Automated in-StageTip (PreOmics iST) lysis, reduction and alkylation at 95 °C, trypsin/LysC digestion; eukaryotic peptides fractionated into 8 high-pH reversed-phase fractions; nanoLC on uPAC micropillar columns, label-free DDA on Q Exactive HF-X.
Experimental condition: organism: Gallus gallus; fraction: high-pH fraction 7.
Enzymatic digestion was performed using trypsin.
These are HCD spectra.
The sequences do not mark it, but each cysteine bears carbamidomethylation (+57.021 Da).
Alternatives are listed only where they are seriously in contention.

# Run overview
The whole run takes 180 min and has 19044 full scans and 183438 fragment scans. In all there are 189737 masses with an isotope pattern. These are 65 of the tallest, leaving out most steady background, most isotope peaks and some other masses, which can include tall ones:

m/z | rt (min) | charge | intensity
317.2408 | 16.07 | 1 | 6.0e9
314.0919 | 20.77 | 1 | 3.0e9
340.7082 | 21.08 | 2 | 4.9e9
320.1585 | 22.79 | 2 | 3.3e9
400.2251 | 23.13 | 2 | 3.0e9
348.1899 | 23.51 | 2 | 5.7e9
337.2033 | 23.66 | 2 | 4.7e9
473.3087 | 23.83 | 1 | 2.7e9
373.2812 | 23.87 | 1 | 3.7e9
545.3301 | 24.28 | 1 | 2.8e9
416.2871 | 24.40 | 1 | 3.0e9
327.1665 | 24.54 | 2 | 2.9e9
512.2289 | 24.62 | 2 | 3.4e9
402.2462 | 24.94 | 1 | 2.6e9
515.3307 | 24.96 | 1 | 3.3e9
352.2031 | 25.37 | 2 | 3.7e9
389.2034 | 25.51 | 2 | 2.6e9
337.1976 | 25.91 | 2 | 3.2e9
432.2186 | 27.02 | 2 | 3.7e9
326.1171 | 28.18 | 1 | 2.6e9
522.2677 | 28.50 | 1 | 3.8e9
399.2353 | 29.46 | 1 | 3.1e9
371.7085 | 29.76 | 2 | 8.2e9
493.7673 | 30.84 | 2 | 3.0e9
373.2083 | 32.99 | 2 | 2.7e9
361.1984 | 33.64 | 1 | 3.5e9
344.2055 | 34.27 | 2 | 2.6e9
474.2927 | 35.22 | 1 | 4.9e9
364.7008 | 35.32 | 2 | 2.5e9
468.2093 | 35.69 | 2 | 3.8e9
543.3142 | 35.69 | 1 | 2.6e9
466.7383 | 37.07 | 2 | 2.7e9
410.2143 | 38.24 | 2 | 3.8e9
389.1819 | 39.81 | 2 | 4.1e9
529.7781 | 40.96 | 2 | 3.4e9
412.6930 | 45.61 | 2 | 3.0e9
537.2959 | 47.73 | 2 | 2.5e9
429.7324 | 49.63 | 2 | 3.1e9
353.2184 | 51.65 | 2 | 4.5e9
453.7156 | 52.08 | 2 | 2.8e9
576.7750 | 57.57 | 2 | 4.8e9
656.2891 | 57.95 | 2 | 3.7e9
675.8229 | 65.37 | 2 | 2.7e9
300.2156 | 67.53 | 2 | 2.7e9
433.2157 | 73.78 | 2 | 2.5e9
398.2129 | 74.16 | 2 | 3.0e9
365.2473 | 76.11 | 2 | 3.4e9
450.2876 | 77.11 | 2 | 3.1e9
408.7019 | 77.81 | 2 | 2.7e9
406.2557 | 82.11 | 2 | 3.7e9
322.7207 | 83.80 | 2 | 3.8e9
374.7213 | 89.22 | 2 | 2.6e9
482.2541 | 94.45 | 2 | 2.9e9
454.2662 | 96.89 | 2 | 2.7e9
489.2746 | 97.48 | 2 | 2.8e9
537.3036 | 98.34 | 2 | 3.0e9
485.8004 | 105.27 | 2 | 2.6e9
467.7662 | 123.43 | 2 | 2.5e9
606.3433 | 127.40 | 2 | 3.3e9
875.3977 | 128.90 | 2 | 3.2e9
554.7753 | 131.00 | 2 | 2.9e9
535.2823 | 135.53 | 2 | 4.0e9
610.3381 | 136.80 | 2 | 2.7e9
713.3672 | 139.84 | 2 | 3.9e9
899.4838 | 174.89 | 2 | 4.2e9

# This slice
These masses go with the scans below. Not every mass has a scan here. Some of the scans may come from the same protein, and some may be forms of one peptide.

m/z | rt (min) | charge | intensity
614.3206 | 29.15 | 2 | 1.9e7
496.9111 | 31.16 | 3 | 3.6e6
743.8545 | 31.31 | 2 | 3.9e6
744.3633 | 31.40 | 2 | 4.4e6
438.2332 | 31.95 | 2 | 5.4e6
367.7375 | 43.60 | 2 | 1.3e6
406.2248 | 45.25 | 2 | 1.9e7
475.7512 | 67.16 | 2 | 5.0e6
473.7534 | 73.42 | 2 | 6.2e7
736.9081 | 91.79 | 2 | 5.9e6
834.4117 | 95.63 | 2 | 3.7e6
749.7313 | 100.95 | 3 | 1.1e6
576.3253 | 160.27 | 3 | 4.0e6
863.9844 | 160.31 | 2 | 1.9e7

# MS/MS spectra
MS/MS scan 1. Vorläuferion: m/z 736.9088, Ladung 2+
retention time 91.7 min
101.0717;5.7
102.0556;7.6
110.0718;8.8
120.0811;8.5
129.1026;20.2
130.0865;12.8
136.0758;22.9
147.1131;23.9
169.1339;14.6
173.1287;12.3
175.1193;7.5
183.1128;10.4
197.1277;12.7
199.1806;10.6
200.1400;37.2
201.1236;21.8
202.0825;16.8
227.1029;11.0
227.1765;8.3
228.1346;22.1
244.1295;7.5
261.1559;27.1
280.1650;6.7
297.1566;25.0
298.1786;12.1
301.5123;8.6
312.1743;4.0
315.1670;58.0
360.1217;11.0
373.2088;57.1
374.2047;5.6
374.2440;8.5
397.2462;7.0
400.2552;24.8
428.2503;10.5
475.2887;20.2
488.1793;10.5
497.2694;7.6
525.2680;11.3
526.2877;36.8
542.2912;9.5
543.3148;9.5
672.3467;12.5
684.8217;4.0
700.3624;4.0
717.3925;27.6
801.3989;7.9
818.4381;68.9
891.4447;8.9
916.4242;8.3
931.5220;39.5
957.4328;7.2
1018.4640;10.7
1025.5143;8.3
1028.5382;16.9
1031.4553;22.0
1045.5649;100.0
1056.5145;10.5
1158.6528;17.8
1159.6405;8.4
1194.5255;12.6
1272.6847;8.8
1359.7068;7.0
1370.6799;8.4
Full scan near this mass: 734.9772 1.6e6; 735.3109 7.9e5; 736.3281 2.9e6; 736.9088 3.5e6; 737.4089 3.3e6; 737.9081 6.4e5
Fragment assignments: 101.0717 is imm. Q; 129.1026 is y1-H2O; 130.0865 is y1-NH3; 147.1131 is y1; 173.1287 is a2; 183.1128 is b2-H2O; 200.1400 is int. NI-CO; 201.1236 is b2; 202.0825 is int. SN; 228.1346 is int. NI; 244.1295 is y2-NH3; 261.1559 is y2; 297.1566 is b3-H2O; 315.1670 is b3; 374.2440 is y3; 400.2552 is a4; 428.2503 is b4; 475.2887 is y4; 525.2680 is b5-NH3; 542.2912 is b5; 700.3624 is y6-NH3; 717.3925 is y6; 818.4381 is y7; 931.5220 is y8; 1028.5382 is y9-NH3; 1045.5649 is y9; 1158.6528 is y10; 1272.6847 is y11
Likeliest peptide: LSNINLTNQTLNK
Conf.: very high
Other contenders: none
Source protein: C2 domain-containing protein 5 (C2CD5, A0A8V0YW71)

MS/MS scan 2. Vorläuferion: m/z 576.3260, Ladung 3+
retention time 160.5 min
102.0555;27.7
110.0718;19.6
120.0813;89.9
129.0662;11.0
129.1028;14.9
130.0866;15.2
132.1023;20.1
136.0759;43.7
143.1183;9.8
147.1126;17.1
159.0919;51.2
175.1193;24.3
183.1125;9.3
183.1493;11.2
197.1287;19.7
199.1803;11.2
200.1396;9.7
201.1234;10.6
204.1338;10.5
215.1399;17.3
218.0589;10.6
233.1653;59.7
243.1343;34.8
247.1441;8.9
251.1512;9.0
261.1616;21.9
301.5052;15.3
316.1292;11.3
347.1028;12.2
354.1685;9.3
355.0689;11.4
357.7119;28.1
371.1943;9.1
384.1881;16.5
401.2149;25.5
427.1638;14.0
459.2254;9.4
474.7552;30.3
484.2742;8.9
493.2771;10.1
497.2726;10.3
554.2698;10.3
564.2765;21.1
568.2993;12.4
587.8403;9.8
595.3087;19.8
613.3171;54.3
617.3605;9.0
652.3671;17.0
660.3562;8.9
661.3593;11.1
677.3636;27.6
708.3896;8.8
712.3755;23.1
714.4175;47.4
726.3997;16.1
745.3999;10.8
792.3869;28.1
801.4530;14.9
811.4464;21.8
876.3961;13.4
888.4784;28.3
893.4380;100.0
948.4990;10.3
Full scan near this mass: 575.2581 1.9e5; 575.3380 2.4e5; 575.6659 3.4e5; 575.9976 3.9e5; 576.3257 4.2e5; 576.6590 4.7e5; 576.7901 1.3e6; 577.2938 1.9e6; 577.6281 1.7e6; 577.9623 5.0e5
Fragment assignments: 102.0555 is imm. E; 129.1028 is y1-H2O; 130.0866 is y1-NH3; 147.1126 is y1; 200.1396 is y2-H2O; 201.1234 is y2-NH3; 354.1685 is b3-NH3; 357.7119 is y7^2; 371.1943 is b3; 384.1881 is int. PASQ; 484.2742 is b4; 497.2726 is int. PASQI; 595.3087 is b5-H2O; 613.3171 is b5; 617.3605 is y6; 708.3896 is b6-H2O; 714.4175 is y7; 726.3997 is b6; 801.4530 is y8; 888.4784 is y9
Likeliest peptide: QIELEILSSPASQIAK
Conf.: very high
Other contenders: none
Source protein: Coilin (COIL, A0A8V1APB5)

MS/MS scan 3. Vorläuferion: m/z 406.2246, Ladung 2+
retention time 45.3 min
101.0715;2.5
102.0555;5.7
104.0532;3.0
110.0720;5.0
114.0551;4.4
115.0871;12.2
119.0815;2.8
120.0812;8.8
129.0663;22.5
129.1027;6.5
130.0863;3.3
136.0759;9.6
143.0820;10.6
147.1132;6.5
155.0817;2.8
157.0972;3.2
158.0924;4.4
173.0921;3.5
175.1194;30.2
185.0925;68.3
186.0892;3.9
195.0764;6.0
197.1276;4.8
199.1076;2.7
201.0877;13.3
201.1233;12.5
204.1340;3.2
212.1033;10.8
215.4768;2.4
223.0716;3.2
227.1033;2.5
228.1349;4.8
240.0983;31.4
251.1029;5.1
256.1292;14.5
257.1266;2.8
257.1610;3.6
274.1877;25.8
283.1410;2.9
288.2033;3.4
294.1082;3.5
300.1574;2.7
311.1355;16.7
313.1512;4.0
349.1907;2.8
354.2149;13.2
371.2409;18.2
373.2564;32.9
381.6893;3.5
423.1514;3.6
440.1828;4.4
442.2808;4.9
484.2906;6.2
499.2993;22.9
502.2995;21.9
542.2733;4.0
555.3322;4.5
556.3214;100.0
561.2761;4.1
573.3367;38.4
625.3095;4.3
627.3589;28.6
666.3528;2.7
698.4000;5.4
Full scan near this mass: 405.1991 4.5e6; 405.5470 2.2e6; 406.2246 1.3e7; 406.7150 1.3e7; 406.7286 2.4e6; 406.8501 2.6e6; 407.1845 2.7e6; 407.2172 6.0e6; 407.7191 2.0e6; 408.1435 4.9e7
Fragment assignments: 101.0715 is int. AG-CO; 114.0551 is b1; 115.0871 is int. AA-CO; 129.0663 is int. AG; 143.0820 is int. AA; 157.0972 is a2; 158.0924 is y1-NH3; 175.1194 is y1; 185.0925 is b2; 186.0892 is int. AGG; 197.1276 is int. PV; 228.1349 is a3; 256.1292 is b3; 257.1266 is int. AAGG; 257.1610 is y2-NH3; 274.1877 is y2; 283.1410 is int. GGAP; 313.1512 is b4; 354.2149 is y3-NH3; 371.2409 is y3; 442.2808 is y4; 499.2993 is y5; 556.3214 is y6; 627.3589 is y7; 698.4000 is y8
Likeliest peptide: (+42.01)-AAAGGAPVR
Conf.: very high
Other contenders: none
Source protein: Coilin (COIL, A0A8V1APB5)

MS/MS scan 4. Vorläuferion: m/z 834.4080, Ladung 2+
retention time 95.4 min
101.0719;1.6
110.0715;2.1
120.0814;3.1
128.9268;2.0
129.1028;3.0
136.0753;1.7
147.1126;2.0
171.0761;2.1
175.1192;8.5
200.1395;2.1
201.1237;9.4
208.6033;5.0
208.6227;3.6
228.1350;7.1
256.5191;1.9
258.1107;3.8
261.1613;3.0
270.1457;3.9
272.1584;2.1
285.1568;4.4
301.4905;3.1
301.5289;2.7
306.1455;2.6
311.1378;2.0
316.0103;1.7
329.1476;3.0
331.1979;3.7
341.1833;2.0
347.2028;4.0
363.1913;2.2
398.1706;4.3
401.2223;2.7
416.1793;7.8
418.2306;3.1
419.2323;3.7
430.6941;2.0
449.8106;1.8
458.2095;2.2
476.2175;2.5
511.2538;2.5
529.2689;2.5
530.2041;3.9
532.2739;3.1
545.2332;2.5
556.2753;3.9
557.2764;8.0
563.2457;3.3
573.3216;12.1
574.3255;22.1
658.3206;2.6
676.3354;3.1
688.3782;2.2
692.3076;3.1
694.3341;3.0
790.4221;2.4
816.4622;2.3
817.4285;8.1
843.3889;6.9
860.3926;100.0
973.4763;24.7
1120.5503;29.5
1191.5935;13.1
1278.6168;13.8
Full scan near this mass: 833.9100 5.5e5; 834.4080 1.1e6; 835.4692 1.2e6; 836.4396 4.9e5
Fragment assignments: 120.0814 is imm. F; 129.1028 is y1-H2O; 147.1126 is y1; 201.1237 is b2; 261.1613 is int. FL; 270.1457 is b3-H2O; 306.1455 is int. SAF; 331.1979 is y3; 418.2306 is y4; 419.2323 is int. SAFL; 430.6941 is y8^2; 529.2689 is b6-H2O; 530.2041 is int. PACNS; 532.2739 is y5; 676.3354 is b7-H2O; 692.3076 is y6; 694.3341 is b7; 860.3926 is y8; 973.4763 is y9; 1120.5503 is y10; 1191.5935 is y11; 1278.6168 is y12
Likeliest peptide: LSSTSAFLPACNSPSK selected as M+1
Conf.: very high
Other contenders: none
Source protein: C2 domain-containing protein 5 (C2CD5, A0A8V0YW71)

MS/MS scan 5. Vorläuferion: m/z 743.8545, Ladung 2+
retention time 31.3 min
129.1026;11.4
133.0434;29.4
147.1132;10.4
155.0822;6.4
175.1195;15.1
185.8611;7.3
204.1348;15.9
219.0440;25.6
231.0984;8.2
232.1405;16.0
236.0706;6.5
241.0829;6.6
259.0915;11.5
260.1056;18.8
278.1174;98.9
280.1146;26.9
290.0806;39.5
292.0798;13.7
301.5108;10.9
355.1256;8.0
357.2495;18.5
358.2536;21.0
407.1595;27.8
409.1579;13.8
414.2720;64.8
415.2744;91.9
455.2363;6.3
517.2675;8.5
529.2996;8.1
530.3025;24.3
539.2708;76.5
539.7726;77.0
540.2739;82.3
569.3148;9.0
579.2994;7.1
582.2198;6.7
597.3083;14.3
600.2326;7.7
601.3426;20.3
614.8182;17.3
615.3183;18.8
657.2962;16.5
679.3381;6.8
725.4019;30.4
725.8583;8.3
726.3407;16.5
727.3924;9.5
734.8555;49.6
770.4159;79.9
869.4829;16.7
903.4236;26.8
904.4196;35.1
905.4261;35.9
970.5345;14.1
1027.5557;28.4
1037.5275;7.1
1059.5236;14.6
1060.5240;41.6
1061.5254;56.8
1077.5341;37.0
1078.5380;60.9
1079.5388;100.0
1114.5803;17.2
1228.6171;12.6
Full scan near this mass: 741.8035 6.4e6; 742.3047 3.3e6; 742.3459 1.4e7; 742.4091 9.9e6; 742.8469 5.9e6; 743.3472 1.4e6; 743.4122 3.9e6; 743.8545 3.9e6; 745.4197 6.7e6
Fragment assignments: 129.1026 is y1-H2O; 147.1132 is y1; 204.1348 is y2; 231.0984 is a2; 241.0829 is b2-H2O; 259.0915 is b2; 355.1256 is b3-H2O; 517.2675 is y5; 600.2326 is b6-H2O; 614.8182 is y12^2; 615.3183 is y12^2+i; 679.3381 is y13^2; 734.8555 is precursor-H2O^2; 770.4159 is y7; 869.4829 is y8; 970.5345 is y9; 1027.5557 is y10; 1114.5803 is y11; 1228.6171 is y12
Likeliest peptide: EENSGTVPRPSEGK
Conf.: high
Other contenders: none
Source protein: Coilin (COIL, A0A8V1APB5)

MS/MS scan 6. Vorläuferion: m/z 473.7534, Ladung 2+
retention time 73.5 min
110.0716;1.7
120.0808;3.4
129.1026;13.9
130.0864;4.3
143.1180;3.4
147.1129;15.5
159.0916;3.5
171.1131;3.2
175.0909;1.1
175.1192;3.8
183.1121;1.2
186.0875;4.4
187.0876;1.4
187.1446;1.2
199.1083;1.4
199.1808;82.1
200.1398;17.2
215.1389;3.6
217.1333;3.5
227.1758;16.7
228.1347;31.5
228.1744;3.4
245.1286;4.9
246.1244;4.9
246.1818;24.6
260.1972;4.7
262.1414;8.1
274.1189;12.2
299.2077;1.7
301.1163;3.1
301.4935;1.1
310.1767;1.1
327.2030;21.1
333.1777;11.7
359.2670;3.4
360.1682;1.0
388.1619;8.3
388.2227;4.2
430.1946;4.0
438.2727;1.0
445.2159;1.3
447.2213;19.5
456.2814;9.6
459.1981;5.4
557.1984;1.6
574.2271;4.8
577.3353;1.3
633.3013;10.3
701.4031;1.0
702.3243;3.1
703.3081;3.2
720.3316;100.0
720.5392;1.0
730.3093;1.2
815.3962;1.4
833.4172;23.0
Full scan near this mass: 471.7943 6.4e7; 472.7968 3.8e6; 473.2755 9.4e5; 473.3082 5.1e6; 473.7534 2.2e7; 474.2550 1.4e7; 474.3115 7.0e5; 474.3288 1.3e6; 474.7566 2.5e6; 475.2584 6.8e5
Fragment assignments: 129.1026 is y1-H2O; 130.0864 is y1-NH3; 147.1129 is y1; 159.0916 is imm. W; 186.0875 is int. NA; 199.1808 is a2; 227.1758 is b2; 246.1244 is int. SW-CO; 262.1414 is y2; 274.1189 is int. SW; 301.1163 is int. NAD; 333.1777 is y3; 388.1619 is int. SWN; 430.1946 is y4-NH3; 447.2213 is y4; 459.1981 is int. SWNA; 633.3013 is y5; 702.3243 is y6-H2O; 703.3081 is y6-NH3; 720.3316 is y6; 833.4172 is y7
Likeliest peptide: IISWNADK
Conf.: very high
Other contenders: none
Source protein: Coilin (COIL, A0A8V1APB5)

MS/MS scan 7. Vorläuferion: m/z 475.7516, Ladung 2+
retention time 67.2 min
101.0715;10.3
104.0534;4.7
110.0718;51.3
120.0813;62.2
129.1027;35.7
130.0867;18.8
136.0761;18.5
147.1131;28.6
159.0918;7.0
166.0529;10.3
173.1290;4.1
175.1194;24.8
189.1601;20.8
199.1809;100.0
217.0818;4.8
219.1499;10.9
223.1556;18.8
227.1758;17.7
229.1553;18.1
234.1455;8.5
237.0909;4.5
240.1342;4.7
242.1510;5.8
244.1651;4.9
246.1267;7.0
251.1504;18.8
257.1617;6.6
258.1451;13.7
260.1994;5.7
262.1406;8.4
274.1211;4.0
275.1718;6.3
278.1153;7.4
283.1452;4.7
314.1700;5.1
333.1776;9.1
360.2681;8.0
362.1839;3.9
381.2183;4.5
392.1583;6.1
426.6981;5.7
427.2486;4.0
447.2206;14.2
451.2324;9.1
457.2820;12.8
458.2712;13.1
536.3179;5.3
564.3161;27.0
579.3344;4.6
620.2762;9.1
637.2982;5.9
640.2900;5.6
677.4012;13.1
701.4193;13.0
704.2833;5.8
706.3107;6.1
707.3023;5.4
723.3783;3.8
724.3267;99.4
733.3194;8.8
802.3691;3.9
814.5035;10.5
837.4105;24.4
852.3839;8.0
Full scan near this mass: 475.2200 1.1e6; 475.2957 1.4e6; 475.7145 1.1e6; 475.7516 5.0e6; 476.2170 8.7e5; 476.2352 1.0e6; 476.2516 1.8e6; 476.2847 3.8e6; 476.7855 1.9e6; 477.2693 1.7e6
Against scan 6, the neutral mass is about 4.00 Da heavier. Shared peaks include that scan's b2, y1, y2, y3 and y4. Moved by the same mass: scan 6's y5 to 637.2982, y6 to 724.3267, y7 to 837.4105.
Fragment assignments: 129.1027 is y1-H2O; 130.0867 is y1-NH3; 147.1131 is y1; 159.0918 is imm. W; 199.1809 is a2; 227.1758 is b2; 262.1406 is y2; 333.1776 is y3; 392.1583 is int. SW(+3.99)N; 447.2206 is y4; 637.2982 is y5; 706.3107 is y6-H2O; 707.3023 is y6-NH3; 724.3267 is y6; 837.4105 is y7
Likeliest peptide: IISW(+3.99)NADK
Conf.: high
Other contenders: none
Source protein: Coilin (COIL, A0A8V1APB5)

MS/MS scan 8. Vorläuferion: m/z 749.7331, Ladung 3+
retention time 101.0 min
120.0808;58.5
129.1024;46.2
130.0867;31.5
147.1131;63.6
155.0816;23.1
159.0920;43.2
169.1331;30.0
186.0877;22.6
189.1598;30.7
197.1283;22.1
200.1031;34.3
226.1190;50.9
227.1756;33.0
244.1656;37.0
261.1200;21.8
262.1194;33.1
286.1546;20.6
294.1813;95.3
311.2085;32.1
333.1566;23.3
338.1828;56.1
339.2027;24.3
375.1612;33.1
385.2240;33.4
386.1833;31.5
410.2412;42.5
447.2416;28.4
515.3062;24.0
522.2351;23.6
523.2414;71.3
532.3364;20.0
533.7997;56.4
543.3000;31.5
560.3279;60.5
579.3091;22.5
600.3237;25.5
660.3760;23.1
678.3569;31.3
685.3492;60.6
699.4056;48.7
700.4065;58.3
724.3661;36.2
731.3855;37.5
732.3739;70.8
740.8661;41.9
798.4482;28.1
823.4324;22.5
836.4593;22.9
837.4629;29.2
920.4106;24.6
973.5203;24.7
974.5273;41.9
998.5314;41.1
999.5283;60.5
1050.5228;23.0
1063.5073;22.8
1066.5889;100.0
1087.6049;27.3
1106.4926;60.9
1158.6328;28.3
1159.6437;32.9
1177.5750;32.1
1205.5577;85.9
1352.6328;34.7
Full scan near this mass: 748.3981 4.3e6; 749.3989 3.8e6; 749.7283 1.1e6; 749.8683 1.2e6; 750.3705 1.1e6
Fragment assignments: 129.1024 is y1-H2O; 130.0867 is y1-NH3; 147.1131 is y1; 244.1656 is y2; 533.7997 is y10^2; 678.3569 is b6; 1063.5073 is b10-H2O; 1066.5889 is y10
Likeliest peptide: QLHEAVTNTSVPVQNAVDVPK selected as M+1
Conf.: low
Other contenders: none
Source protein: Coilin (COIL, A0A8V1APB5), if the peptide is right

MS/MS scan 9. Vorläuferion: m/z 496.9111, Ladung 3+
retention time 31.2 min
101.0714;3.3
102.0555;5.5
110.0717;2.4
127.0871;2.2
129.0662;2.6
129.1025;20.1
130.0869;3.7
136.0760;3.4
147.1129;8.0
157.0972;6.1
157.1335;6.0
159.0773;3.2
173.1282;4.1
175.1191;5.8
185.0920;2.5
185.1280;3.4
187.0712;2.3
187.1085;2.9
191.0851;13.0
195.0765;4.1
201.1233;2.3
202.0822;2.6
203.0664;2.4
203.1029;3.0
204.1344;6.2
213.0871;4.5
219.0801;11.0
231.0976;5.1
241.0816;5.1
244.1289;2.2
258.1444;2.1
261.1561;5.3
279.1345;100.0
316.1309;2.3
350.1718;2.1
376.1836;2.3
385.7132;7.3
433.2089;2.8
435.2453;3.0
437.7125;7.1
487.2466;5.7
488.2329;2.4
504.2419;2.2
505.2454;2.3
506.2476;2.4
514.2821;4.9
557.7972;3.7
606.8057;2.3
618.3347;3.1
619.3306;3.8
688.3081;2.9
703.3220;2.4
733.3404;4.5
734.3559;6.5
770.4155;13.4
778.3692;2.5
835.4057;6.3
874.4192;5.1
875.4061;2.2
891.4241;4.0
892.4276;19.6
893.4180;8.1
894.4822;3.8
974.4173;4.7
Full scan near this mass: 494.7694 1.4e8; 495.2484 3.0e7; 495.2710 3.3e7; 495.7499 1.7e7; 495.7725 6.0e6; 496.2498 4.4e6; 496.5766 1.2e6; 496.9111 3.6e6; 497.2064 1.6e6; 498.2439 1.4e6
Fragment assignments: 102.0555 is a1; 129.1025 is y1-H2O; 130.0869 is y1-NH3; 147.1129 is y1; 187.1085 is y2-NH3; 204.1344 is y2; 231.0976 is a2; 241.0816 is b2-H2O; 385.7132 is y7^2; 435.2453 is y8^2; 514.2821 is y10^2; 557.7972 is y11^2; 770.4155 is y7
Likeliest peptide: EENSGTVPRPSEGK selected as M+2
Conf.: high
Other contenders: none
Source protein: Coilin (COIL, A0A8V1APB5)

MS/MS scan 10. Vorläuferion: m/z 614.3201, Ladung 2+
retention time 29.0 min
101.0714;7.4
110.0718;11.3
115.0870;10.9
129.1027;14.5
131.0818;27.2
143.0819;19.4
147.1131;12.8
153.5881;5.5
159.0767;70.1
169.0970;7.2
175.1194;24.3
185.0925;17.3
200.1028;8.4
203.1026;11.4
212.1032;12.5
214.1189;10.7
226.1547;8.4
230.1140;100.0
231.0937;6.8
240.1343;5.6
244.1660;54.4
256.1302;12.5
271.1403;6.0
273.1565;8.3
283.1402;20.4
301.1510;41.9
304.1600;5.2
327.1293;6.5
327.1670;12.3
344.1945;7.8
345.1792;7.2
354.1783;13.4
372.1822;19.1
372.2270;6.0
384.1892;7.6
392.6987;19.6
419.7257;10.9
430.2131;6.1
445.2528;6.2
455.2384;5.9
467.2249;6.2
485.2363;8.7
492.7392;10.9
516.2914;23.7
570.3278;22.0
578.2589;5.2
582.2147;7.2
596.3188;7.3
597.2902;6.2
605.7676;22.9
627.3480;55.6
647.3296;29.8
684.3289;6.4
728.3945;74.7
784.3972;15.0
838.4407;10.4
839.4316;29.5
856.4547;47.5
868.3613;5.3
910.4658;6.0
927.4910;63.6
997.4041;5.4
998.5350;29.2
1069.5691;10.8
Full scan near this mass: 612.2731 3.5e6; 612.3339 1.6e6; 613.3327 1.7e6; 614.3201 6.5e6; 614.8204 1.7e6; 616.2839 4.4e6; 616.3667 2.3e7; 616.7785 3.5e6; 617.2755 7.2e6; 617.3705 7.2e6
Fragment assignments: 101.0714 is imm. Q; 115.0870 is int. AA-CO; 129.1027 is y1-H2O; 131.0818 is a2; 143.0819 is int. AA; 147.1131 is y1; 159.0767 is b2; 169.0970 is int. AP; 200.1028 is int. AQ; 212.1032 is b3-H2O; 214.1189 is int. AAA; 226.1547 is y2-H2O; 230.1140 is b3; 244.1660 is y2; 256.1302 is int. TGP; 271.1403 is int. AAQ; 273.1565 is a4; 283.1402 is b4-H2O; 301.1510 is b4; 327.1670 is int. PTGA; 354.1783 is b5-H2O; 372.2270 is y4; 384.1892 is int. QTGP; 419.7257 is y9-H2O^2; 570.3278 is y6; 627.3480 is y7; 728.3945 is y8; 838.4407 is y9-H2O; 839.4316 is y9-NH3; 856.4547 is y9; 910.4658 is y10-NH3; 927.4910 is y10; 998.5350 is y11; 1069.5691 is y12
Likeliest peptide: SAAAAQTGPTGAPK
Conf.: very high
Other contenders: none
Source protein: Coilin (COIL, A0A8V1APB5)

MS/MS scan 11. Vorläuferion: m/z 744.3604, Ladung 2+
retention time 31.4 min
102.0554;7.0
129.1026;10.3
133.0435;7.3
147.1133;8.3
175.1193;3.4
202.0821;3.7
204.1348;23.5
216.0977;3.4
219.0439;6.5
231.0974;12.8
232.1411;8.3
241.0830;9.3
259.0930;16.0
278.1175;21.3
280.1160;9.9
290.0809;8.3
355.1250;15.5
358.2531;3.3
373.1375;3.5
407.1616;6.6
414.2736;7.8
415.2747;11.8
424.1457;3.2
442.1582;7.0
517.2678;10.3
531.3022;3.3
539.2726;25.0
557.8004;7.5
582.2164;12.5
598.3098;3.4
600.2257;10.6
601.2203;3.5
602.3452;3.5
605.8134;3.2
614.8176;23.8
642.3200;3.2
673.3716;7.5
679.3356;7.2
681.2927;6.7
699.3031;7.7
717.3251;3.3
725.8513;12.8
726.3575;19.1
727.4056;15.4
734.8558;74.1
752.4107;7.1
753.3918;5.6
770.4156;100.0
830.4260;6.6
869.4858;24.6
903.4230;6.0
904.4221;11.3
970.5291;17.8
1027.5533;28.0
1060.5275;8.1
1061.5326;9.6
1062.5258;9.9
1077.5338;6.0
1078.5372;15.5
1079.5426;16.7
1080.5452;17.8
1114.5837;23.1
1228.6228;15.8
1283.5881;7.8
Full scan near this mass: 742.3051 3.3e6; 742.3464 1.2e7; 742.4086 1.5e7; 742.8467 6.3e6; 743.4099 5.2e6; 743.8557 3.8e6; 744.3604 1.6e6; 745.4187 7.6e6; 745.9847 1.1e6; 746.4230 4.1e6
Fragment assignments: 102.0554 is a1; 129.1026 is y1-H2O; 147.1133 is y1; 202.0821 is int. NS; 204.1348 is y2; 231.0974 is a2; 241.0830 is b2-H2O; 259.0930 is b2; 355.1250 is b3-H2O; 373.1375 is b3; 442.1582 is b4-H2O; 517.2678 is y5; 557.8004 is y11^2; 600.2257 is b6-H2O; 601.2203 is b6-NH3; 605.8134 is y12-H2O^2; 614.8176 is y12^2; 673.3716 is y6; 679.3356 is y13^2; 699.3031 is b7-H2O; 734.8558 is precursor-H2O^2; 752.4107 is y7-H2O; 753.3918 is y7-NH3; 770.4156 is y7; 869.4858 is y8; 970.5291 is y9; 1027.5533 is y10; 1114.5837 is y11; 1228.6228 is y12; 1283.5881 is b12
Likeliest peptide: EENSGTVPRPSEGK selected as M+1
Conf.: very high
Other contenders: none
Source protein: Coilin (COIL, A0A8V1APB5)

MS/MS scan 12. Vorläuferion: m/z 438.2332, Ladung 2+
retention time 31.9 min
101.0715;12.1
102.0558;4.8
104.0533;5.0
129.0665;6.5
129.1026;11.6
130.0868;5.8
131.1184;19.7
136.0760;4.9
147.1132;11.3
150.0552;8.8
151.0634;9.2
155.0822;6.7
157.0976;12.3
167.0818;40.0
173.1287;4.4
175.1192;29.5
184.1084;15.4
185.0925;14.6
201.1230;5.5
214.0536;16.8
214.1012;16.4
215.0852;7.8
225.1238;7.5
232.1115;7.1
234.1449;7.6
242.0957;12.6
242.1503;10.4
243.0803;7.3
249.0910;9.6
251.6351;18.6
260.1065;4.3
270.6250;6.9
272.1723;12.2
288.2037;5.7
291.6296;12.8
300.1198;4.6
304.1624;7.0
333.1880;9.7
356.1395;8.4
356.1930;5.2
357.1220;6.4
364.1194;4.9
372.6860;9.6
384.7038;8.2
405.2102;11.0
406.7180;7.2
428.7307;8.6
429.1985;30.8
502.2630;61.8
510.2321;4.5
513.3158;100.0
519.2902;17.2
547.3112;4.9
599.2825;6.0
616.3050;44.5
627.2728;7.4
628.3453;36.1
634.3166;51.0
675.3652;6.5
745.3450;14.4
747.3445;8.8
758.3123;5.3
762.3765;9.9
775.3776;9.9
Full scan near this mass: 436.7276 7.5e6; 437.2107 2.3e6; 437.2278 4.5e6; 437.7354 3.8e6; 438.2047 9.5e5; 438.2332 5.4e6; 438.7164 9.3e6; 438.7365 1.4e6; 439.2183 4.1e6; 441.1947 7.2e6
Fragment assignments: 101.0715 is imm. Q; 175.1192 is y1; 225.1238 is b2-NH3; 242.1503 is b2; 251.6351 is y5-NH3^2; 333.1880 is y3; 372.6860 is y7-H2O^2; 502.2630 is y5-NH3; 519.2902 is y5; 616.3050 is y6-H2O; 634.3166 is y6; 745.3450 is y7-NH3; 762.3765 is y7
Likeliest peptide: LQDSVTGR
Conf.: high
Other contenders: none
Source protein: TNF receptor-associated factor (TRAF1, A0A8V1ACN0)

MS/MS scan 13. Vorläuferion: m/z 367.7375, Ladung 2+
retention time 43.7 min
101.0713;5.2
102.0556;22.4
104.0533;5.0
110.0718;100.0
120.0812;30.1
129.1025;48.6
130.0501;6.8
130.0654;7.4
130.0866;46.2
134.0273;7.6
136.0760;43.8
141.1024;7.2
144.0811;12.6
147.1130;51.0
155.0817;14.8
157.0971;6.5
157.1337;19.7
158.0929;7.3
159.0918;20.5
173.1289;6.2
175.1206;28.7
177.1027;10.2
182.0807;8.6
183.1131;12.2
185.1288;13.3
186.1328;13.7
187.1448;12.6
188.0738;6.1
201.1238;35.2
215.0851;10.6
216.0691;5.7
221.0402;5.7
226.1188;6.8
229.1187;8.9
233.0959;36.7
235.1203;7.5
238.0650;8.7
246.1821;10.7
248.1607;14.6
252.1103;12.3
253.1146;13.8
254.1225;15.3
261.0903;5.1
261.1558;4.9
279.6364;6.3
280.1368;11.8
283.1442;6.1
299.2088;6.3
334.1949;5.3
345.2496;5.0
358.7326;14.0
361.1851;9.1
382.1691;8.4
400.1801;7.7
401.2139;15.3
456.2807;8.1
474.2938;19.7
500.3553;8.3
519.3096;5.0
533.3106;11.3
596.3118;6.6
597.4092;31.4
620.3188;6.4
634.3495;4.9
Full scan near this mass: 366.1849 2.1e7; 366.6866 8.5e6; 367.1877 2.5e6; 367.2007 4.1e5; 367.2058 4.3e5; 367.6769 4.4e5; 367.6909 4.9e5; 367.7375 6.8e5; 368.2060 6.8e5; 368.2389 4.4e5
Fragment assignments: no assignments
Likeliest peptide: unknown

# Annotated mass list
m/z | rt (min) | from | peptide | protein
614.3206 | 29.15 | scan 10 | SAAAAQTGPTGAPK | COIL
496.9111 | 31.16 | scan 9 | EENSGTVPRPSEGK selected as M+2 | COIL
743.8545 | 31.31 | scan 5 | EENSGTVPRPSEGK | COIL
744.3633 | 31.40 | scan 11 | EENSGTVPRPSEGK selected as M+1 | COIL
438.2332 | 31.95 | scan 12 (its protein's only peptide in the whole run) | LQDSVTGR | TRAF1 (rests on one peptide)
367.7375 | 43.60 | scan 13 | not assigned | -
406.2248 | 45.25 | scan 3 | (+42.01)-AAAGGAPVR | COIL
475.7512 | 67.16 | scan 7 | IISW(+3.99)NADK | COIL
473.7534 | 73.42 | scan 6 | IISWNADK | COIL
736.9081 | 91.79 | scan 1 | LSNINLTNQTLNK | C2CD5
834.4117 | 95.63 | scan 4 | LSSTSAFLPACNSPSK selected as M+1 | C2CD5
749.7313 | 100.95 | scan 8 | QLHEAVTNTSVPVQNAVDVPK selected as M+1 (uncertain) | COIL, if the peptide is right
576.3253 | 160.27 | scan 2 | QIELEILSSPASQIAK | COIL
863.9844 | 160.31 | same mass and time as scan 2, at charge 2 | QIELEILSSPASQIAK | COIL

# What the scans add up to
- Scans 1 and 4: 2 peptides of C2 domain-containing protein 5 (C2CD5, A0A8V0YW71). These scans cover residues 312-327 and 893-905 of its 1177 residues.
- Scans 2, 3, 5, 6, 7, 9, 10 and 11: 5 peptides of Coilin (COIL, A0A8V1APB5). These scans cover residues 2-10, 167-180, 345-358, 520-527 and 529-544 of its 600 residues. Scan 8 may belong here too.